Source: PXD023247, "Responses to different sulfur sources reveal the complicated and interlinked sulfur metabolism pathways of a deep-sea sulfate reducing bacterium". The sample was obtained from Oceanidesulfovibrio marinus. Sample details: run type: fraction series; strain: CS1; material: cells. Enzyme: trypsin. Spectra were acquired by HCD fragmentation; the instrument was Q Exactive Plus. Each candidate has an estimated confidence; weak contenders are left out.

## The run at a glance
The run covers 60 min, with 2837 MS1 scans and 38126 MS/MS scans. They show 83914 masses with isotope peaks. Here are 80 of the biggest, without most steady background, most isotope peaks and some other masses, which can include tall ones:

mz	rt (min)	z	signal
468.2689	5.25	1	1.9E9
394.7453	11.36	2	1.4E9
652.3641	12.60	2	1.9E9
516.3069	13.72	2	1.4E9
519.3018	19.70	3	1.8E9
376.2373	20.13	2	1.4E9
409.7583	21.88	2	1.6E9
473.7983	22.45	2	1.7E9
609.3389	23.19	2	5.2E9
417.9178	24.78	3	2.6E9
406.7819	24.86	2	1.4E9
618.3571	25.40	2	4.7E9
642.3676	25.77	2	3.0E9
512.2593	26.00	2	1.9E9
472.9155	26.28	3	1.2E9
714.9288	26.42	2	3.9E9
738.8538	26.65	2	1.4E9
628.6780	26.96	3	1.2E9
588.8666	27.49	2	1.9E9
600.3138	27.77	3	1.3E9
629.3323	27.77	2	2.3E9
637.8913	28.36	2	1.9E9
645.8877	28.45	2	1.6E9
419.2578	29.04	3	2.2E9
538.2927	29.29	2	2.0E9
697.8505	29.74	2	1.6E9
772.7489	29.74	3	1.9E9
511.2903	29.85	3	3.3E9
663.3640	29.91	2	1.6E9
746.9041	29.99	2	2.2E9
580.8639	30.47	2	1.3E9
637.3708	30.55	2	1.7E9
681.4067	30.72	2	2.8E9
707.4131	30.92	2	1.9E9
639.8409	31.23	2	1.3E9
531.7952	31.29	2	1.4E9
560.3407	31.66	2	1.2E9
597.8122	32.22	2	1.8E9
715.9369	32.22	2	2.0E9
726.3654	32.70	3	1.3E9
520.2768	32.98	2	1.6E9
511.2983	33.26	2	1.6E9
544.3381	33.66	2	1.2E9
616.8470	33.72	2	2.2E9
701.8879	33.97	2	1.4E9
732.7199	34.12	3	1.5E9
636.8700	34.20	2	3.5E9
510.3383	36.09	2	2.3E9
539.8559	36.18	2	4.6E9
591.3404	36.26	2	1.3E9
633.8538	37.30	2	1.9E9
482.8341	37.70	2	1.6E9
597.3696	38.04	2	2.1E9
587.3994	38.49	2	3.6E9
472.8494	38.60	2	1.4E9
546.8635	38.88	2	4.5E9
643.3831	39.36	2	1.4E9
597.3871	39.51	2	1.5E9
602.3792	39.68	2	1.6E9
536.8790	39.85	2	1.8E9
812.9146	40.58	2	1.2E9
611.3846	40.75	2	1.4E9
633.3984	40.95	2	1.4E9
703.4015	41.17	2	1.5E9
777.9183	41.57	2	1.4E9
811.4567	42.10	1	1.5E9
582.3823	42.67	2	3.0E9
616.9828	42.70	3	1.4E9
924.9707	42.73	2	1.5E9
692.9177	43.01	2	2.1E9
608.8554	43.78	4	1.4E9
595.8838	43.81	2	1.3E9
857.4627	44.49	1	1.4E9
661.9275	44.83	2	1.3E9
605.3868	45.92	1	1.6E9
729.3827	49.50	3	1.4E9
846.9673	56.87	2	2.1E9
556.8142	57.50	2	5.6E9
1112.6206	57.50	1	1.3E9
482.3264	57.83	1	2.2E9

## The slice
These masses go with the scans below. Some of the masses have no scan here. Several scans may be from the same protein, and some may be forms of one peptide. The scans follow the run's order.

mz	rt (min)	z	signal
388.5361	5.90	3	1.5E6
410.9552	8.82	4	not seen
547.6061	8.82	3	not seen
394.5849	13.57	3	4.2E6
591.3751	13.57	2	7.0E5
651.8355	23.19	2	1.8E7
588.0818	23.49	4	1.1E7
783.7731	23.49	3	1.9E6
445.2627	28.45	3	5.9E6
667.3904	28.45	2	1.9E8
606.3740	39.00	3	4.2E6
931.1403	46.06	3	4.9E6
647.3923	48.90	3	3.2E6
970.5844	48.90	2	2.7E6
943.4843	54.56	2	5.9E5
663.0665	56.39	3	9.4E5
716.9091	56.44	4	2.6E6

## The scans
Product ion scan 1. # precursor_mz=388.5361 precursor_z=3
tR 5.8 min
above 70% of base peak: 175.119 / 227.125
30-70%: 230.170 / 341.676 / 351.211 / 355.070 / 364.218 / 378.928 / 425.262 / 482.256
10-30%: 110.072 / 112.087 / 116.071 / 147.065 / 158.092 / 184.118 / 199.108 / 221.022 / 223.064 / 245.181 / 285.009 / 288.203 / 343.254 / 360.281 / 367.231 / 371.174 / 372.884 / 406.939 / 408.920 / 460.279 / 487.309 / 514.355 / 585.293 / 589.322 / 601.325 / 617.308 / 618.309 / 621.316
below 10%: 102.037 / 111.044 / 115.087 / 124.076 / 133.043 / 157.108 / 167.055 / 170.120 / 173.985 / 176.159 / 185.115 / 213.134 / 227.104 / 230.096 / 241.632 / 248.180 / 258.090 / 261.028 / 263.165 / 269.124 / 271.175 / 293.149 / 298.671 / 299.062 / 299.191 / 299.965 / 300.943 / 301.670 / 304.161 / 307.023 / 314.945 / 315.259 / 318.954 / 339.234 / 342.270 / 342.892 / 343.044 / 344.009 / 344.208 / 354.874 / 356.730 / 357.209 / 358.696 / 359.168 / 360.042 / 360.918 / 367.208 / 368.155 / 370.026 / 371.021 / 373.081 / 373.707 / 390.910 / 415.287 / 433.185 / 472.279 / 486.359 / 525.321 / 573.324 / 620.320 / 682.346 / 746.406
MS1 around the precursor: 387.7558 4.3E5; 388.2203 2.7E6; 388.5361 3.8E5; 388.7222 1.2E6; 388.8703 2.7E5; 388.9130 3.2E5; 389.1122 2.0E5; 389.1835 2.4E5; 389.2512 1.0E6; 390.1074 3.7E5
Peak annotations: 175.12 [y_1]; 288.20 [y_2]; 425.26 [y_3]; 213.13 [y_3(2+)]; 585.29 [y_4]; 293.15 [y_4(2+)]; 682.35 [y_5]; 341.68 [y_5(2+)]; 367.23 [b_1]; 184.12 [b_1(2+)]; 482.26 [b_2]; 241.63 [b_2(2+)]; 157.11 [y_1-18]; 158.09 [y_1-17]; 271.18 [y_2-17]; 339.23 [a_1]; 110.07 [imm(H)]; 112.09 [imm(R-17)]; 133.04 [imm(C(cam))]; 230.17 [tag ion]
Proposed sequence: [TMT6plex]-HDPC[Carbamidomethyl]HLR
Chance of being right: 0.98
Competing matches: nothing close
Protein: Glycolate oxidase iron-sulfur subunit (DQK91_10495, A0A6P1ZFR7)

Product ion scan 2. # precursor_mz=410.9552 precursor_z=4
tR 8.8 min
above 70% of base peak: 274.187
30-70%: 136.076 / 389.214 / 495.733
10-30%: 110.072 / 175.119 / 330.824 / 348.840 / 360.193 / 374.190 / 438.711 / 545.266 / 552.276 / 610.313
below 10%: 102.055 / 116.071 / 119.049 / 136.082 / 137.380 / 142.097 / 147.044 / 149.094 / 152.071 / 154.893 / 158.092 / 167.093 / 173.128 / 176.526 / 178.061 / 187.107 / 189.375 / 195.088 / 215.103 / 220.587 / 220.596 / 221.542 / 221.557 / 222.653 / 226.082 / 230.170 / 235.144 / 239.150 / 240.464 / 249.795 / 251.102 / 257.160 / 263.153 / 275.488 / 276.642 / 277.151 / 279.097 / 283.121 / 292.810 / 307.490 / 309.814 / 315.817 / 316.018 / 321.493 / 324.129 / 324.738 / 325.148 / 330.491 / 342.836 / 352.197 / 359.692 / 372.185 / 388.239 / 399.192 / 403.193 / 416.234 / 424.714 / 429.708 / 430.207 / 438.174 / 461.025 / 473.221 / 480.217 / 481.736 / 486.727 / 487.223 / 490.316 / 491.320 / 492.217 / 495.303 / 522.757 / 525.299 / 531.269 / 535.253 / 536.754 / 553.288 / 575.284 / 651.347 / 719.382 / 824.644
Peak annotations: 175.12 [y_1]; 274.19 [y_2]; 389.21 [y_3]; 552.28 [y_4]; 276.64 [y_4(2+)]; 651.35 [y_5]; 416.23 [b_2]; 553.29 [b_3]; 277.15 [b_3(2+)]; 610.31 [b_4]; 374.19 [b_5(2+)]; 249.80 [b_5(3+)]; 438.71 [b_6(2+)]; 292.81 [b_6(3+)]; 495.73 [b_7(2+)]; 330.82 [b_7(3+)]; 545.27 [b_8(2+)]; 158.09 [y_1-17]; 257.16 [y_2-17]; 372.19 [y_3-17]; 535.25 [y_4-17]; 429.71 [b_6-18(2+)]; 486.73 [b_7-18(2+)]; 487.22 [b_7-17(2+)]; 536.75 [b_8-17(2+)]; 388.24 [a_2]; 525.30 [a_3]; 167.09 [int(HG-28)]; 187.11 [int(DV-28)]; 195.09 [int(HG)]; 215.10 [int(DV)]; 251.10 [int(YD-28)]; 279.10 [int(YD)]; 324.13 [int(EHG)]; 438.17 [int(GHEN)]; 480.22 [int(HENV)]; 102.06 [imm(E)]; 110.07 [imm(H)]; 136.08 [imm(Y)]; 230.17 [tag ion]
Proposed sequence: [TMT6plex]-GEHGHENVYDVR
Chance of being right: 0.99
Competing matches: nothing close
Protein: succinate dehydrogenase (DQK91_19490, A0A6P1ZEP4)

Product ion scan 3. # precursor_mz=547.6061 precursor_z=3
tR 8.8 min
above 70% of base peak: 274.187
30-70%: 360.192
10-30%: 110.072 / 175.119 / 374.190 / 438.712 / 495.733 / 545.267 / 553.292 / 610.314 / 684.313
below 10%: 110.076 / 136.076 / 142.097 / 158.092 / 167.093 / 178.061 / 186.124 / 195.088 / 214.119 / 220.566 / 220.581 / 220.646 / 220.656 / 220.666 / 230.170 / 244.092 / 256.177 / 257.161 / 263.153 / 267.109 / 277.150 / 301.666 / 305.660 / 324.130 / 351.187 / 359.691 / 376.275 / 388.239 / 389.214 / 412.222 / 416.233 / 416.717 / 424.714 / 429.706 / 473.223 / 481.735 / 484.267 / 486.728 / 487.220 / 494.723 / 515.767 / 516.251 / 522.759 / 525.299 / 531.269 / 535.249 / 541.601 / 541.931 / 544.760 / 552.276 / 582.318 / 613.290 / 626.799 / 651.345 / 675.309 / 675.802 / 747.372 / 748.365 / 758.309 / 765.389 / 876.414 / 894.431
Same neutral mass as scan 2, in a different charge state and at about the same time. The peaks in common include scan 2's b_6(2+), b_7(2+), b_8(2+), y_1, y_2, y_3, y_4 and y_5.
Peak annotations: 175.12 [y_1]; 274.19 [y_2]; 389.21 [y_3]; 552.28 [y_4]; 651.35 [y_5]; 765.39 [y_6]; 894.43 [y_7]; 516.25 [y_8(2+)]; 544.76 [y_9(2+)]; 613.29 [y_10(2+)]; 416.23 [b_2]; 553.29 [b_3]; 277.15 [b_3(2+)]; 610.31 [b_4]; 305.66 [b_4(2+)]; 747.37 [b_5]; 374.19 [b_5(2+)]; 876.41 [b_6]; 438.71 [b_6(2+)]; 495.73 [b_7(2+)]; 545.27 [b_8(2+)]; 626.80 [b_9(2+)]; 684.31 [b_10(2+)]; 158.09 [y_1-17]; 256.18 [y_2-18]; 257.16 [y_2-17]; 535.25 [y_4-17]; 748.37 [y_6-17]; 429.71 [b_6-18(2+)]; 486.73 [b_7-18(2+)]; 487.22 [b_7-17(2+)]; 675.31 [b_10-18(2+)]; 675.80 [b_10-17(2+)]; 388.24 [a_2]; 525.30 [a_3]; 582.32 [a_4]; 541.60 [p-18(3+)]; 541.93 [p-17(3+)]; 167.09 [int(HG-28)]; 186.12 [int(NV-28)]; 195.09 [int(HG)]; 214.12 [int(NV)]; 244.09 [int(EN)]; 267.11 [int(EH)]; 324.13 [int(EHG)]; 110.07 [imm(H)]; 136.08 [imm(Y)]; 230.17 [tag ion]
Proposed sequence: [TMT6plex]-GEHGHENVYDVR
Chance of being right: 0.99
Competing matches: nothing close
Protein: succinate dehydrogenase (DQK91_19490, A0A6P1ZEP4)

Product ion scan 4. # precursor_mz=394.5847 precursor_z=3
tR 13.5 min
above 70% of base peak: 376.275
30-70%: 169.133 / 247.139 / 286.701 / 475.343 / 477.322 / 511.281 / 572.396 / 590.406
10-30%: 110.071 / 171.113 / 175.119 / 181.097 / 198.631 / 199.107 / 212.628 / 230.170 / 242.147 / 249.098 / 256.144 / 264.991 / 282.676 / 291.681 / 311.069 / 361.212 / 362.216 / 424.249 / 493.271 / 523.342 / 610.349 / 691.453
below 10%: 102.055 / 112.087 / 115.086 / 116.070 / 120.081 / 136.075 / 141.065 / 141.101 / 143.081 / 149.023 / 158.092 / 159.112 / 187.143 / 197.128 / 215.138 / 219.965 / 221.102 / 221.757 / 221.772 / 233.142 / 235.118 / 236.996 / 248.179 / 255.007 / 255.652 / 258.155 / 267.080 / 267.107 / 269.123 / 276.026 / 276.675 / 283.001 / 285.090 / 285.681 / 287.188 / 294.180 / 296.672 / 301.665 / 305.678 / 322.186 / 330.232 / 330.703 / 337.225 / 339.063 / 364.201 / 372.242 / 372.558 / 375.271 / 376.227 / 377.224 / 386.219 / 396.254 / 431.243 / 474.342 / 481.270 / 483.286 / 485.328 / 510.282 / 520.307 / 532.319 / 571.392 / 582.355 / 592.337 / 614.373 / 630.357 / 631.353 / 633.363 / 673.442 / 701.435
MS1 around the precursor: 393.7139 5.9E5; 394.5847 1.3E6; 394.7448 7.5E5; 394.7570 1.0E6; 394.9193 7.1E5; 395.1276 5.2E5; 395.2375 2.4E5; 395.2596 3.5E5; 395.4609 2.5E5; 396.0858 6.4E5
Peak annotations: 376.28 [y_1]; 475.34 [y_2]; 572.40 [y_3]; 286.70 [y_3(2+)]; 287.19 [b_1]; 424.25 [b_2]; 212.63 [b_2(2+)]; 511.28 [b_3]; 256.14 [b_3(2+)]; 610.35 [b_4]; 305.68 [b_4(2+)]; 493.27 [b_3-18]; 247.14 [b_3-18(2+)]; 592.34 [b_4-18]; 296.67 [b_4-18(2+)]; 396.25 [a_2]; 483.29 [a_3]; 582.36 [a_4]; 169.13 [int(VP-28)]; 197.13 [int(VP)]; 110.07 [imm(H)]; 230.17 [tag ion]
Proposed sequence: [TMT6plex]-GHSVPVK[TMT6plex]
Chance of being right: 0.98
Competing matches: nothing close
Protein: Glycolate oxidase iron-sulfur subunit (DQK91_10495, A0A6P1ZFR7)

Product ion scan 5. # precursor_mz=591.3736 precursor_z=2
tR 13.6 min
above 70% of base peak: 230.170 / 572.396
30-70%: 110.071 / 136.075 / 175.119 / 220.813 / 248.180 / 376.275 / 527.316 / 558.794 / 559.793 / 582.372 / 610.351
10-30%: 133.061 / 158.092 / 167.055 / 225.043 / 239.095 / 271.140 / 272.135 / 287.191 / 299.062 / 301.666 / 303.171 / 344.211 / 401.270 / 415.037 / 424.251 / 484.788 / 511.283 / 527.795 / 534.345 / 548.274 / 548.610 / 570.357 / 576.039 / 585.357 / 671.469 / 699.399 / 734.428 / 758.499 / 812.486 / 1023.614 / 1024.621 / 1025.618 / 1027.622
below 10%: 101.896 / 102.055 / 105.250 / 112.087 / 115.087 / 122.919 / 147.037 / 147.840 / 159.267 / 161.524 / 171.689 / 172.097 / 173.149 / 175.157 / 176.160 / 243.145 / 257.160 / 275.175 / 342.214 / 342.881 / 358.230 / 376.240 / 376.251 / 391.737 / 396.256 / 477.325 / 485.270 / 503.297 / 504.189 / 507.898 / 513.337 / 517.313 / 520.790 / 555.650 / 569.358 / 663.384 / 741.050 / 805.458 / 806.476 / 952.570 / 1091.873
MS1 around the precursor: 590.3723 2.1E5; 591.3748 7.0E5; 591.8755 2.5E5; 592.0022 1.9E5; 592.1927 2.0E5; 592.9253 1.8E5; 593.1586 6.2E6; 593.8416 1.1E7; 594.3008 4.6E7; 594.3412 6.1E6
Same neutral mass as scan 4, at another charge and at about the same time. The peaks in common include scan 4's b_1, b_2, b_3, b_4, y_1 and y_3.
Peak annotations: 376.28 [y_1]; 572.40 [y_3]; 671.47 [y_4]; 758.50 [y_5]; 287.19 [b_1]; 424.25 [b_2]; 511.28 [b_3]; 610.35 [b_4]; 806.48 [b_6]; 396.26 [a_2]; 582.37 [p-18(2+)]; 110.07 [imm(H)]; 230.17 [tag ion]
Proposed sequence: [TMT6plex]-GHSVPVK[TMT6plex]
Chance of being right: 0.95
Competing matches: nothing close
Protein: Glycolate oxidase iron-sulfur subunit (DQK91_10495, A0A6P1ZFR7)

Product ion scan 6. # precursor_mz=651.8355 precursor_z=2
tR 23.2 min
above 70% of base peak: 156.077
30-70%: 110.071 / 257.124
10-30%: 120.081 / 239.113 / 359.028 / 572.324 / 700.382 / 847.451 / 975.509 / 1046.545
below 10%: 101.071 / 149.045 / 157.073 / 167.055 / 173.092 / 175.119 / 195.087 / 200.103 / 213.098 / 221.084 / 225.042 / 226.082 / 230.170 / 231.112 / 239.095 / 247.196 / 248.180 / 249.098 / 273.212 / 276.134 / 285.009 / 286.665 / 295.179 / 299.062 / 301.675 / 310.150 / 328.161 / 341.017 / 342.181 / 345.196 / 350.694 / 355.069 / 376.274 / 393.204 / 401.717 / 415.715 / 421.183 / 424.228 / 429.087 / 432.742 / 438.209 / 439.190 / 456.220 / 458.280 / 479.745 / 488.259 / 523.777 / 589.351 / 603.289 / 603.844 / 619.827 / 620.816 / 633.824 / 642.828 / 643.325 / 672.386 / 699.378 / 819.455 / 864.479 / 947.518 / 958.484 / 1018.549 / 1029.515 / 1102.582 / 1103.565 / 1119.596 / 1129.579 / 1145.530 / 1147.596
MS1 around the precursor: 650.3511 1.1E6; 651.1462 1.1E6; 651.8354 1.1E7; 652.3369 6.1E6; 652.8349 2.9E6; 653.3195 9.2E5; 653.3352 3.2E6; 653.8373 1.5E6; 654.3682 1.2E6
Peak annotations: 156.08 [y_1]; 257.12 [y_2]; 328.16 [y_3]; 456.22 [y_4]; 603.29 [y_5]; 479.75 [y_8(2+)]; 345.20 [b_1]; 458.28 [b_2]; 572.32 [b_3]; 700.38 [b_4]; 847.45 [b_5]; 975.51 [b_6]; 1046.55 [b_7]; 1147.60 [b_8]; 239.11 [y_2-18]; 310.15 [y_3-18]; 438.21 [y_4-18]; 439.19 [y_4-17]; 1029.52 [b_7-17]; 1129.58 [b_8-18]; 672.39 [a_4]; 819.46 [a_5]; 947.52 [a_6]; 1018.55 [a_7]; 1119.60 [a_8]; 642.83 [p-18(2+)]; 643.33 [p-17(2+)]; 173.09 [int(AT)]; 200.10 [int(QA)]; 276.13 [int(QF)]; 101.07 [imm(Q)]; 110.07 [imm(H)]; 120.08 [imm(F)]; 230.17 [tag ion]
Proposed sequence: [TMT6plex]-DLNQFQATH
Chance of being right: 0.99
Competing matches: nothing close
Protein: Glycosyltransferase family 2 protein (E8L03_13005, A0ABX6NGR7)

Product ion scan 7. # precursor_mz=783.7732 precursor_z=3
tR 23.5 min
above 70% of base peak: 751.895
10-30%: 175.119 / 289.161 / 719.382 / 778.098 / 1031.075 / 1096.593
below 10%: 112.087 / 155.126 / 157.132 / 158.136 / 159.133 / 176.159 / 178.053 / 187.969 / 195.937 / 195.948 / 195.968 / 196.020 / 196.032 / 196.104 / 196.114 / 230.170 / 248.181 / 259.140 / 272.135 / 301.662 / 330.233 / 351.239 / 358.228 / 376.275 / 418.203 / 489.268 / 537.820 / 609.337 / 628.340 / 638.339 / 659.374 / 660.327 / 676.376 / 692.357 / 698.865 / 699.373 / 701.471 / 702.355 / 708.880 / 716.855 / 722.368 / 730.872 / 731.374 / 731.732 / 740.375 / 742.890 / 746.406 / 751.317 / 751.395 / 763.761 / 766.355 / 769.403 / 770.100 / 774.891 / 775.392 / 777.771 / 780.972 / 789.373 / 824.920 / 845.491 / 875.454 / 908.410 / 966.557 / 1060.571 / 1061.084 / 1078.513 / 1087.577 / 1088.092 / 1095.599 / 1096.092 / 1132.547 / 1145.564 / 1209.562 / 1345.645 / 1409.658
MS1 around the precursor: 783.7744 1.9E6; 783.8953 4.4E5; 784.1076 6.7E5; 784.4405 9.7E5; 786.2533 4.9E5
Peak annotations: 175.12 [y_1]; 289.16 [y_2]; 418.20 [y_3]; 660.33 [y_5]; 789.37 [y_6]; 638.34 [y_8(2+)]; 824.92 [y_11(2+)]; 701.47 [b_3]; 351.24 [b_3(2+)]; 537.82 [b_6(2+)]; 780.97 [b_8(2+)]; 845.49 [b_9(2+)]; 966.56 [b_11(2+)]; 1031.08 [b_12(2+)]; 1088.09 [b_13(2+)]; 272.14 [y_2-17]; 777.77 [p-18(3+)]; 778.10 [p-17(3+)]; 112.09 [imm(R-17)]; 230.17 [tag ion]
Proposed sequence: [TMT6plex]-GGK[TMT6plex]PFEK[TMT6plex]EELEENR
Chance of being right: 0.99
Competing matches: nothing close
Protein: succinate dehydrogenase (DQK91_19490, A0A6P1ZEP4)

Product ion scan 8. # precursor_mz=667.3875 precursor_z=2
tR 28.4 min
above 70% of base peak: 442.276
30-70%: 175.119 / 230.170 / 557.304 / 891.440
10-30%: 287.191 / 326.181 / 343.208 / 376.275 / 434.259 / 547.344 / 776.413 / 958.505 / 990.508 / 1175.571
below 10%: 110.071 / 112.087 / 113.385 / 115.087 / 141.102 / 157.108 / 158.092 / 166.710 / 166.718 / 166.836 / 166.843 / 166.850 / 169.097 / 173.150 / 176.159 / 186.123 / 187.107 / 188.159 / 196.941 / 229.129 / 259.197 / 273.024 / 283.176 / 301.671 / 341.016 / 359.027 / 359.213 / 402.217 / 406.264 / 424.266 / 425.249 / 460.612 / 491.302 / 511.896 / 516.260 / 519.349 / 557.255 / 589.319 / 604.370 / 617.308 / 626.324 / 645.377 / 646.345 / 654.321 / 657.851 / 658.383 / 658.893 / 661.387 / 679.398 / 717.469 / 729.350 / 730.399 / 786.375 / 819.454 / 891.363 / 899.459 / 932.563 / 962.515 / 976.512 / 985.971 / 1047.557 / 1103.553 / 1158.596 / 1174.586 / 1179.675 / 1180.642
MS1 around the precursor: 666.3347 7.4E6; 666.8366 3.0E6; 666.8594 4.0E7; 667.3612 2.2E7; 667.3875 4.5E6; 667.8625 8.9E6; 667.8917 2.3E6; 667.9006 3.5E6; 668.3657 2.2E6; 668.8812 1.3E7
Peak annotations: 376.28 [y_1]; 491.30 [y_2]; 717.47 [y_4]; 932.56 [y_7]; 287.19 [b_1]; 402.22 [b_2]; 516.26 [b_4]; 617.31 [b_5]; 730.40 [b_6]; 958.51 [b_8]; 259.20 [a_1]; 658.38 [p-18(2+)]; 230.17 [tag ion]
Proposed sequence: [TMT6plex]-GDGGTLLDK[TMT6plex]
Chance of being right: 0.90
Competing matches: nothing close
Protein: succinate dehydrogenase (DQK91_19490, A0A6P1ZEP4)

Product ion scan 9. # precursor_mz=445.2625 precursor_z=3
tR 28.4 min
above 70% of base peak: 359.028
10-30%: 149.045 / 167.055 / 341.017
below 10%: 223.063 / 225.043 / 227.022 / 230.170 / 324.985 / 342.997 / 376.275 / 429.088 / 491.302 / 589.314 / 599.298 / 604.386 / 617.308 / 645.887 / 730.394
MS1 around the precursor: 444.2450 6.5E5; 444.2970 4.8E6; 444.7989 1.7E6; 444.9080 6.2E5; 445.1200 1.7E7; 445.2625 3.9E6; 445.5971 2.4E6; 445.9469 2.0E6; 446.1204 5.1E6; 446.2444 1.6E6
The same neutral mass as scan 8, at another charge and at about the same time. The peaks in common include that scan's b_5, b_6, y_1 and y_2.
Peak annotations: 376.28 [y_1]; 491.30 [y_2]; 604.39 [y_3]; 617.31 [b_5]; 730.39 [b_6]; 599.30 [b_5-18]; 589.31 [a_5]; 230.17 [tag ion]
Proposed sequence: [TMT6plex]-GDGGTLLDK[TMT6plex]
Chance of being right: 0.90
Competing matches: nothing close
Protein: succinate dehydrogenase (DQK91_19490, A0A6P1ZEP4)

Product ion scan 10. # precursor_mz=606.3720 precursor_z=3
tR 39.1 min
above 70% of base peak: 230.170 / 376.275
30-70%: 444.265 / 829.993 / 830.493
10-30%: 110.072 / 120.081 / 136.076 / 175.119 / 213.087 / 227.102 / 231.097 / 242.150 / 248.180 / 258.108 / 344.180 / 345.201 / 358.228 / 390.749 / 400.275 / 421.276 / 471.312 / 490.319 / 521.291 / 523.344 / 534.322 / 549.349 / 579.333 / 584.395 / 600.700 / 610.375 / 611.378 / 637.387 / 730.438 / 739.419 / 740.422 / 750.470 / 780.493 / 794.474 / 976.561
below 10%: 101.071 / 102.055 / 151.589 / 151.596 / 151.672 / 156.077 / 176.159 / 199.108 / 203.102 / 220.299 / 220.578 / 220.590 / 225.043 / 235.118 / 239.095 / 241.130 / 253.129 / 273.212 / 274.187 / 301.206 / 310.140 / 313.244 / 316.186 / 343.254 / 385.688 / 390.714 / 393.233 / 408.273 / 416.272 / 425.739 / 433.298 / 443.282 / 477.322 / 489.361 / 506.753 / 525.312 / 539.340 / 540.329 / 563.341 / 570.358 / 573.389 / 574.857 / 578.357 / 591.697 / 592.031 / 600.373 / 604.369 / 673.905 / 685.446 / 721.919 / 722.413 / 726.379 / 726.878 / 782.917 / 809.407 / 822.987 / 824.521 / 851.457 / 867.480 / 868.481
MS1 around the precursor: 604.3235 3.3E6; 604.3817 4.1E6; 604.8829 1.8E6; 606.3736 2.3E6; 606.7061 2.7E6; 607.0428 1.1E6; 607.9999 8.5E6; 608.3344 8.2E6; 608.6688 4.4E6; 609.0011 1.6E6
Peak annotations: 376.28 [y_1]; 490.32 [y_2]; 637.39 [y_3]; 750.47 [y_4]; 976.56 [y_6]; 673.91 [y_9(2+)]; 730.44 [y_10(2+)]; 358.23 [b_1]; 471.31 [b_2]; 584.40 [b_3]; 685.45 [b_4]; 421.28 [b_5(2+)]; 534.32 [b_7(2+)]; 824.52 [b_5-17]; 525.31 [b_7-18(2+)]; 600.37 [p-18(3+)]; 600.70 [p-17(3+)]; 101.07 [imm(Q)]; 102.06 [imm(E)]; 120.08 [imm(F)]; 230.17 [tag ion]
Proposed sequence: [TMT6plex]-QLLTRPELFNK[TMT6plex]
Chance of being right: 0.99
Competing matches: nothing close
Protein: Glycolate oxidase iron-sulfur subunit (DQK91_10495, A0A6P1ZFR7)

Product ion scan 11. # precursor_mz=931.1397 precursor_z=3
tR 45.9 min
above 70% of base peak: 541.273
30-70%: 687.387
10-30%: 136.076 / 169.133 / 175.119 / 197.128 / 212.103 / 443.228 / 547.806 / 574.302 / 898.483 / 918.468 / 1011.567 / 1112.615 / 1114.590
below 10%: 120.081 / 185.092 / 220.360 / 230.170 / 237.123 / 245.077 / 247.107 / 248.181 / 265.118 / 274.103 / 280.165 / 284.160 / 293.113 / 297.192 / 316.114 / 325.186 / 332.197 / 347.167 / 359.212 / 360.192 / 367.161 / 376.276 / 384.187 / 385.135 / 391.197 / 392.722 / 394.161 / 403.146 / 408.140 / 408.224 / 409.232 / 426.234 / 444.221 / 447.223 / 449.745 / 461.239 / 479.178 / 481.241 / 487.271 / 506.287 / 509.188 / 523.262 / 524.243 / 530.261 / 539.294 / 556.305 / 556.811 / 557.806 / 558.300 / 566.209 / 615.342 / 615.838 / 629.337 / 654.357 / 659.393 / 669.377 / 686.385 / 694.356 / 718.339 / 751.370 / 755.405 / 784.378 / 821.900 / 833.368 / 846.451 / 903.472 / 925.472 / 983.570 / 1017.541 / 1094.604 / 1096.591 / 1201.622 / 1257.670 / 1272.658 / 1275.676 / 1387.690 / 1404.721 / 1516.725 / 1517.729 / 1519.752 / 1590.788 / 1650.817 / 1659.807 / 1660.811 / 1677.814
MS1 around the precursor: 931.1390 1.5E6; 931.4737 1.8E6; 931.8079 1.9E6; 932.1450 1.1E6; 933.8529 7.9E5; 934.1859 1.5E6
Peak annotations: 175.12 [y_1]; 347.17 [y_3]; 444.22 [y_4]; 541.27 [y_5]; 654.36 [y_6]; 755.41 [y_7]; 918.47 [y_8]; 1017.54 [y_9]; 1114.59 [y_10]; 1201.62 [y_11]; 1272.66 [y_12]; 1387.69 [y_13]; 1516.73 [y_14]; 359.21 [b_1]; 487.27 [b_3]; 574.30 [b_4]; 687.39 [b_5]; 898.48 [b_7]; 1011.57 [b_8]; 1112.62 [b_9]; 1275.68 [b_10]; 1404.72 [b_11]; 1519.75 [b_12]; 1590.79 [b_13]; 1677.81 [b_14]; 523.26 [y_5-18]; 524.24 [y_5-17]; 669.38 [b_5-18]; 1094.60 [b_9-18]; 1257.67 [b_10-18]; 1659.81 [b_14-18]; 659.39 [a_5]; 983.57 [a_8]; 169.13 [int(PV-28)]; 185.09 [int(SP)]; 197.13 [int(PV)]; 212.10 [int(PN)]; 237.12 [int(TY-28)]; 245.08 [int(ED)]; 247.11 [int(TY-18)]; 265.12 [int(TY)]; 274.10 [int(DAS)]; 284.16 [int(SPV)]; 293.11 [int(YE)]; 316.11 [int(EDA)]; 325.19 [int(LPN)]; 360.19 [int(PVY)]; 367.16 [int(PPGD)]; 394.16 [int(TYE)]; 403.15 [int(EDAS)]; 408.14 [int(YED)]; 426.23 [int(PNLT)]; 447.22 [int(SPVY)]; 461.24 [int(PVYT)]; 479.18 [int(YEDA)]; 509.19 [int(TYED)]; 718.34 [int(PNLTYE)]; 136.08 [imm(Y)]; 230.17 [tag ion]; 1517.73 [y_14 iso1]; 1660.81 [b_14-18 iso1]
Proposed sequence: [TMT6plex]-EGASLPNLTYEDASPVYTLPPGDR
Chance of being right: 0.99
Competing matches: nothing close
Protein: succinate dehydrogenase (DQK91_19490, A0A6P1ZEP4)

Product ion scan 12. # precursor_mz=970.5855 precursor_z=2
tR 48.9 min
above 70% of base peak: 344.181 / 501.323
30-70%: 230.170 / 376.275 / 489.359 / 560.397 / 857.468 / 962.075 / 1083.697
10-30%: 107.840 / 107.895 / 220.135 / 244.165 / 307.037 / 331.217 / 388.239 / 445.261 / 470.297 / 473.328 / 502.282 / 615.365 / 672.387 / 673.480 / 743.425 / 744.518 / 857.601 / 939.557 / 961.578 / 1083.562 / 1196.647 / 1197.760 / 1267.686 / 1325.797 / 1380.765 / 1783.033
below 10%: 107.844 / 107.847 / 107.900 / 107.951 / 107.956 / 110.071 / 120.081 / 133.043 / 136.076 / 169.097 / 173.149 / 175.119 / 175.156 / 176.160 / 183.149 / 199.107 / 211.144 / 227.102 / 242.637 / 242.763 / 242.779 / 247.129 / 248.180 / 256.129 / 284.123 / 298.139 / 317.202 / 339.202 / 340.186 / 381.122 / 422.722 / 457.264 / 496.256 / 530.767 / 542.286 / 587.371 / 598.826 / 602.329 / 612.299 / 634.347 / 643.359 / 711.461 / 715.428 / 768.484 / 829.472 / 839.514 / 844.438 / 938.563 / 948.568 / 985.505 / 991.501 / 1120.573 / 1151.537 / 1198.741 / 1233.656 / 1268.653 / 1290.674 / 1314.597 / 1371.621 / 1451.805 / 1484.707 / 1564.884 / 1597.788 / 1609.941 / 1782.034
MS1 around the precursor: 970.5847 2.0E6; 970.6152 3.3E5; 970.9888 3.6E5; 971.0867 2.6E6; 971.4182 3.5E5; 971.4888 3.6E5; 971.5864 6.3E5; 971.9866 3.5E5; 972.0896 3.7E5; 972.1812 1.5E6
Peak annotations: 376.28 [y_1]; 489.36 [y_2]; 560.40 [y_3]; 673.48 [y_4]; 744.52 [y_5]; 857.60 [y_6]; 1083.70 [y_8]; 1325.80 [y_11]; 1609.94 [y_14]; 331.22 [b_1]; 445.26 [b_2]; 502.28 [b_3]; 615.37 [b_4]; 672.39 [b_5]; 743.43 [b_6]; 857.47 [b_7]; 1083.56 [b_9]; 1196.65 [b_10]; 1267.69 [b_11]; 1380.77 [b_12]; 1451.81 [b_13]; 1564.88 [b_14]; 587.37 [a_4]; 715.43 [a_6]; 829.47 [a_7]; 961.58 [p-18(2+)]; 962.08 [p-17(2+)]; 199.11 [int(PE-28)]; 227.10 [int(PE)]; 340.19 [int(PEL)]; 230.17 [tag ion]
Proposed sequence: [TMT6plex]-TNGLGANPELALALK[TMT6plex]
Chance of being right: 0.99
Competing matches: nothing close
Protein: succinate dehydrogenase (DQK91_19490, A0A6P1ZEP4)

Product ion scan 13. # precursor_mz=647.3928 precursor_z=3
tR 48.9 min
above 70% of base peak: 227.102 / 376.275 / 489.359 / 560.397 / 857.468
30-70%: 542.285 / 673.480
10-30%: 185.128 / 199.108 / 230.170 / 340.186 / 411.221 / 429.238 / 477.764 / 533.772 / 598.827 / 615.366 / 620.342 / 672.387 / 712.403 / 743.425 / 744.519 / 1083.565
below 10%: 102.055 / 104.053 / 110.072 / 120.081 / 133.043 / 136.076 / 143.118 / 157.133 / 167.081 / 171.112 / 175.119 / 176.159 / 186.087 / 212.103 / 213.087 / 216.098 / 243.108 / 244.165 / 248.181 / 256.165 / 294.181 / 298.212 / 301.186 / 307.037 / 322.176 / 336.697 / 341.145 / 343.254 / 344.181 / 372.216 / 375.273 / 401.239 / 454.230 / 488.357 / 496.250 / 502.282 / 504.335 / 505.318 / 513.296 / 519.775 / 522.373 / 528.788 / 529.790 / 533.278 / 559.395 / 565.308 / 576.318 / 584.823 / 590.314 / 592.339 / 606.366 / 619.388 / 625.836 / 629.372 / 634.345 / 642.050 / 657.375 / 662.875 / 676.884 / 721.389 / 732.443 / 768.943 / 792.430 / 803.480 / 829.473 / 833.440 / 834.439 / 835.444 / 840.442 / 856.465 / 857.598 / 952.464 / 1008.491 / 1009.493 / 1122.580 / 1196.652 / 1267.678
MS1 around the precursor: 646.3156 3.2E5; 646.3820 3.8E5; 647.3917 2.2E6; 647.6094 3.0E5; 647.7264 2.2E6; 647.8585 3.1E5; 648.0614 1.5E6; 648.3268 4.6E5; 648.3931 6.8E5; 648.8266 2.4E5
The same neutral mass as scan 12, in a different charge state and at about the same time. Recurring here: that scan's b_10, b_11, y_1, y_2, y_3, y_4, y_5 and y_6.
Peak annotations: 376.28 [y_1]; 489.36 [y_2]; 560.40 [y_3]; 673.48 [y_4]; 744.52 [y_5]; 857.60 [y_6]; 502.28 [b_3]; 615.37 [b_4]; 672.39 [b_5]; 743.43 [b_6]; 857.47 [b_7]; 1083.57 [b_9]; 1196.65 [b_10]; 1267.68 [b_11]; 840.44 [b_7-17]; 829.47 [a_7]; 143.12 [int(GL-28)]; 157.13 [int(LA-28)]; 171.11 [int(GL)]; 185.13 [int(LA)]; 186.09 [int(AN)]; 199.11 [int(PE-28)]; 212.10 [int(NP)]; 227.10 [int(PE)]; 243.11 [int(GAN)]; 256.17 [int(ALA)]; 298.21 [int(LAL)]; 322.18 [int(PEL-18)]; 340.19 [int(PEL)]; 341.15 [int(NPE)]; 411.22 [int(PELA)]; 454.23 [int(NPEL)]; 102.06 [imm(E)]; 230.17 [tag ion]
Proposed sequence: [TMT6plex]-TNGLGANPELALALK[TMT6plex]
Chance of being right: 0.99
Competing matches: nothing close
Protein: succinate dehydrogenase (DQK91_19490, A0A6P1ZEP4)

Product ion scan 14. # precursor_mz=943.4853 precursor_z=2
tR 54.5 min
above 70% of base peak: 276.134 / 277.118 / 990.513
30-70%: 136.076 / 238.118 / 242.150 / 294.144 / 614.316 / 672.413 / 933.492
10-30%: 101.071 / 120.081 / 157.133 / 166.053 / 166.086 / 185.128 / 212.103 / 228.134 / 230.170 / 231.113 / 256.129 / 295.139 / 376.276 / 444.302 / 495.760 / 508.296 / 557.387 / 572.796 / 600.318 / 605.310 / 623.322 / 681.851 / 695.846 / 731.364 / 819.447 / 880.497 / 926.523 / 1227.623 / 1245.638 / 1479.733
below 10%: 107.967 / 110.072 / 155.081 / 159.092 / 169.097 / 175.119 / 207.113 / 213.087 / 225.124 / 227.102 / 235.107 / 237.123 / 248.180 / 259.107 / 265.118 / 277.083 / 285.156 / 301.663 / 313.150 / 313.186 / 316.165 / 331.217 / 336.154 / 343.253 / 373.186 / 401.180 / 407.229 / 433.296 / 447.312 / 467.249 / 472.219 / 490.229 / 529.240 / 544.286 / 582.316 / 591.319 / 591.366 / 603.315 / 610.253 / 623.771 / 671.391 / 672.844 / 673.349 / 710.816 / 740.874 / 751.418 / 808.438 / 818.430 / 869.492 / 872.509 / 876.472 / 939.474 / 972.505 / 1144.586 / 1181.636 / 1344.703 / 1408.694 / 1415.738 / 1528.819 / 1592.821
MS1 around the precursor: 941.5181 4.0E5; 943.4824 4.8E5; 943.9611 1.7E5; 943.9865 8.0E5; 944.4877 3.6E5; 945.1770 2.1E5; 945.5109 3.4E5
Peak annotations: 166.09 [y_1]; 294.14 [y_2]; 407.23 [y_3]; 331.22 [b_1]; 444.30 [b_2]; 557.39 [b_3]; 672.41 [b_4]; 819.45 [b_5]; 876.47 [b_6]; 933.49 [b_7]; 990.51 [b_8]; 1144.59 [b_10]; 1245.64 [b_11]; 1408.69 [b_12]; 1479.73 [b_13]; 1592.82 [b_14]; 276.13 [y_2-18]; 277.12 [y_2-17]; 869.49 [b_7-64]; 972.51 [b_8-18]; 1181.64 [b_11-64]; 1227.62 [b_11-18]; 1344.70 [b_12-64]; 1415.74 [b_13-64]; 1528.82 [b_14-64]; 212.10 [int(GGP)]; 238.12 [int(PGT-18)]; 256.13 [int(PGT)]; 313.15 [int(GPGT)]; 313.19 [int(AIQ)]; 336.15 [int(TYA)]; 490.23 [int(PGTYA)]; 603.32 [int(PGTYAI)]; 101.07 [imm(Q)]; 120.08 [imm(F)]; 136.08 [imm(Y)]; 230.17 [tag ion]
Proposed sequence: [TMT6plex]-TLLDM[Oxidation]GGGPGTYAIQF
Chance of being right: 0.99
Competing matches: nothing close
Protein: SAM-dependent methyltransferase (DQK91_11540, A0A6P1ZI15)

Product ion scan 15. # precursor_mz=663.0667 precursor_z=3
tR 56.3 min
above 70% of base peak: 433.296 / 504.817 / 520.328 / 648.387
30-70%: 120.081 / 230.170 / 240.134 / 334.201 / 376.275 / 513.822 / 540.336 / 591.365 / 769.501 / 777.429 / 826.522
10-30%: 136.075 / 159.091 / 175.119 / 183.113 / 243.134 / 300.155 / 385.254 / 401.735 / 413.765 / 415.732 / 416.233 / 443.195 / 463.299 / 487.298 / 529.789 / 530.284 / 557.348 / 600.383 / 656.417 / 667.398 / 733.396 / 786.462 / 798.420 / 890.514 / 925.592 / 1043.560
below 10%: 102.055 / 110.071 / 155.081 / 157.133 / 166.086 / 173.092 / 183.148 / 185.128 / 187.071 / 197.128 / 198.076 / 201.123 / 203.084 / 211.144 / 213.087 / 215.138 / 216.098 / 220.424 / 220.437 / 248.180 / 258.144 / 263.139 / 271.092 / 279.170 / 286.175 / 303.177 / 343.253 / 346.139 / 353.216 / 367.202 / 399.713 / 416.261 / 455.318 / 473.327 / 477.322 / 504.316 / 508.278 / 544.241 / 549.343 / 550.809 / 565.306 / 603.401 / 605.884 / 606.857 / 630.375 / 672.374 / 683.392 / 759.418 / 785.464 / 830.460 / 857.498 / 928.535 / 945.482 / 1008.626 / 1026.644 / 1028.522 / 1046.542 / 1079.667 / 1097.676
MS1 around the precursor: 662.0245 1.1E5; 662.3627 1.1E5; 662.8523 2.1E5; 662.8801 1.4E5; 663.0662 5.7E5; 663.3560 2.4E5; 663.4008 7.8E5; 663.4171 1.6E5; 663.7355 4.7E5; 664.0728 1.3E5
Peak annotations: 376.28 [y_1]; 433.30 [y_2]; 520.33 [y_3]; 591.37 [y_4]; 648.39 [y_5]; 777.43 [y_6]; 890.51 [y_7]; 343.25 [b_1]; 557.35 [b_3]; 656.42 [b_4]; 769.50 [b_5]; 826.52 [b_6]; 925.59 [b_7]; 1026.64 [b_8]; 1097.68 [b_9]; 630.38 [y_5-18]; 759.42 [y_6-18]; 1008.63 [b_8-18]; 1079.67 [b_9-18]; 216.10 [int(GAS)]; 240.13 [int(GVT-18)]; 258.14 [int(GVT)]; 286.18 [int(TAL)]; 300.16 [int(LEG)]; 102.06 [imm(E)]; 230.17 [tag ion]
Proposed sequence: [TMT6plex]-LVDVLGVTALEGASGK[TMT6plex]
Chance of being right: 0.99
Competing matches: nothing close
Protein: Glycolate oxidase iron-sulfur subunit (DQK91_10495, A0A6P1ZFR7)

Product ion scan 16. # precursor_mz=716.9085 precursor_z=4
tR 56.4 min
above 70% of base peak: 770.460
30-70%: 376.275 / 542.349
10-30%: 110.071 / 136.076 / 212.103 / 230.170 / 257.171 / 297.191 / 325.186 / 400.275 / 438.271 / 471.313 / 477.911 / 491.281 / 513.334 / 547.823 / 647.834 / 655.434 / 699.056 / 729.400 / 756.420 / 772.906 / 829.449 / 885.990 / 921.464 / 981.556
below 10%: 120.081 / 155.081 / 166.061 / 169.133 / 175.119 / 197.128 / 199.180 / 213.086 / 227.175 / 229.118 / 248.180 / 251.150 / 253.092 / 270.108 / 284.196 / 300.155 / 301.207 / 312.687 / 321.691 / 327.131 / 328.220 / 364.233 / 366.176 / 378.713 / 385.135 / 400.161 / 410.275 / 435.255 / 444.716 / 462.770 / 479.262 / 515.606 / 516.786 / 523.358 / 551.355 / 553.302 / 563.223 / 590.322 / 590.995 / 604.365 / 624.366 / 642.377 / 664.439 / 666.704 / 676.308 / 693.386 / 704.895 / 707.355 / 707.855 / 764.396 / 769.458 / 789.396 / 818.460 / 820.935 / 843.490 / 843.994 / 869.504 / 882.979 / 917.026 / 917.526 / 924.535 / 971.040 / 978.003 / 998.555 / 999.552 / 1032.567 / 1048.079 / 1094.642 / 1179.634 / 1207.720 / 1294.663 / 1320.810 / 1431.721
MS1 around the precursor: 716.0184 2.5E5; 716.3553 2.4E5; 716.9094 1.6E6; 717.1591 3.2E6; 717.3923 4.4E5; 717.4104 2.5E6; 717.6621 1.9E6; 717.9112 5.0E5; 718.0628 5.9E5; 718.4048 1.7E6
Peak annotations: 376.28 [y_1]; 513.33 [y_2]; 257.17 [y_2(2+)]; 642.38 [y_3]; 321.69 [y_3(2+)]; 756.42 [y_4]; 378.71 [y_4(2+)]; 869.50 [y_5]; 435.26 [y_5(2+)]; 1032.57 [y_6]; 516.79 [y_6(2+)]; 1179.63 [y_7]; 590.32 [y_7(2+)]; 1294.66 [y_8]; 647.83 [y_8(2+)]; 1431.72 [y_9]; 477.91 [y_9(3+)]; 772.91 [y_10(2+)]; 515.61 [y_10(3+)]; 829.45 [y_11(2+)]; 553.30 [y_11(3+)]; 885.99 [y_12(2+)]; 591.00 [y_12(3+)]; 971.04 [y_14(2+)]; 999.55 [y_15(2+)]; 666.70 [y_15(3+)]; 1048.08 [y_16(2+)]; 699.06 [y_16(3+)]; 301.21 [b_1]; 400.28 [b_2]; 471.31 [b_3]; 542.35 [b_4]; 655.43 [b_5]; 770.46 [b_6]; 924.54 [b_8]; 981.56 [b_9]; 1094.64 [b_10]; 1207.72 [b_11]; 1320.81 [b_12]; 843.49 [b_15(2+)]; 917.03 [b_16(2+)]; 998.56 [b_17(2+)]; 624.37 [y_3-18]; 312.69 [y_3-18(2+)]; 707.36 [y_9-18(2+)]; 707.86 [y_9-17(2+)]; 764.40 [y_10-17(2+)]; 820.94 [y_11-17(2+)]; 155.08 [int(PG)]; 199.18 [int(LL-28)]; 212.10 [int(PGG)]; 213.09 [int(DP)]; 227.18 [int(LL)]; 229.12 [int(LD)]; 251.15 [int(IH)]; 253.09 [int(HD)]; 270.11 [int(DPG)]; 284.20 [int(GLL)]; 300.16 [int(ALD)]; 325.19 [int(PGGL)]; 327.13 [int(DPGG)]; 364.23 [int(LIH)]; 366.18 [int(IHD)]; 400.16 [int(HDF)]; 438.27 [int(PGGLL)]; 479.26 [int(LIHD)]; 551.36 [int(PGGLLL)]; 563.22 [int(HDFY)]; 110.07 [imm(H)]; 120.08 [imm(F)]; 136.08 [imm(Y)]; 230.17 [tag ion]; 843.99 [b_15(2+) iso1]; 917.53 [b_16(2+) iso1]
Proposed sequence: [TMT6plex]-AVAALDPGGLLLIHDFYLNEHK[TMT6plex]
Chance of being right: 0.99
Competing matches: nothing close
Protein: SAM-dependent methyltransferase (DQK91_11540, A0A6P1ZI15)

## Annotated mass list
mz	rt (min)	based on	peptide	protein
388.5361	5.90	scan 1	[TMT6plex]-HDPC[Carbamidomethyl]HLR	Glycolate oxidase iron-sulfur subunit (A0A6P1ZFR7)
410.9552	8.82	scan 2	[TMT6plex]-GEHGHENVYDVR	succinate dehydrogenase (A0A6P1ZEP4)
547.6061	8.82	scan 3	[TMT6plex]-GEHGHENVYDVR	succinate dehydrogenase (A0A6P1ZEP4)
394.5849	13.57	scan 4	[TMT6plex]-GHSVPVK[TMT6plex]	Glycolate oxidase iron-sulfur subunit (A0A6P1ZFR7)
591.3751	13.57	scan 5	[TMT6plex]-GHSVPVK[TMT6plex]	Glycolate oxidase iron-sulfur subunit (A0A6P1ZFR7)
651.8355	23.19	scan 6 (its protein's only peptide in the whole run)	[TMT6plex]-DLNQFQATH	Glycosyltransferase family 2 protein (A0ABX6NGR7) (rests on one peptide)
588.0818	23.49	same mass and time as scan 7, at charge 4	[TMT6plex]-GGK[TMT6plex]PFEK[TMT6plex]EELEENR	succinate dehydrogenase (A0A6P1ZEP4)
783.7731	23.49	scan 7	[TMT6plex]-GGK[TMT6plex]PFEK[TMT6plex]EELEENR	succinate dehydrogenase (A0A6P1ZEP4)
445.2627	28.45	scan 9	[TMT6plex]-GDGGTLLDK[TMT6plex]	succinate dehydrogenase (A0A6P1ZEP4)
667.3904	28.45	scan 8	[TMT6plex]-GDGGTLLDK[TMT6plex]	succinate dehydrogenase (A0A6P1ZEP4)
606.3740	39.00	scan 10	[TMT6plex]-QLLTRPELFNK[TMT6plex]	Glycolate oxidase iron-sulfur subunit (A0A6P1ZFR7)
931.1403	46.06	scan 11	[TMT6plex]-EGASLPNLTYEDASPVYTLPPGDR	succinate dehydrogenase (A0A6P1ZEP4)
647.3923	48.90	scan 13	[TMT6plex]-TNGLGANPELALALK[TMT6plex]	succinate dehydrogenase (A0A6P1ZEP4)
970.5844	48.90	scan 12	[TMT6plex]-TNGLGANPELALALK[TMT6plex]	succinate dehydrogenase (A0A6P1ZEP4)
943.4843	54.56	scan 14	[TMT6plex]-TLLDM[Oxidation]GGGPGTYAIQF	SAM-dependent methyltransferase (A0A6P1ZI15)
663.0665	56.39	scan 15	[TMT6plex]-LVDVLGVTALEGASGK[TMT6plex]	Glycolate oxidase iron-sulfur subunit (A0A6P1ZFR7)
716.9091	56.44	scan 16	[TMT6plex]-AVAALDPGGLLLIHDFYLNEHK[TMT6plex]	SAM-dependent methyltransferase (A0A6P1ZI15)

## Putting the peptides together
- Scans 1, 4, 5, 10 and 15: 4 peptides of Glycolate oxidase iron-sulfur subunit (DQK91_10495, A0A6P1ZFR7). These scans cover residues 115-125, 301-316, 321-327 and 410-416 of its 427 residues.
- Scans 2, 3, 7, 8, 9, 11, 12 and 13: 5 peptides of succinate dehydrogenase (DQK91_19490, A0A6P1ZEP4). These scans cover residues 120-133, 274-282, 458-469, 510-524 and 572-595 of its 612 residues.
- Scans 14 and 16: 2 peptides of SAM-dependent methyltransferase (DQK91_11540, A0A6P1ZI15). These scans cover residues 160-175 and 249-270 of its 330 residues.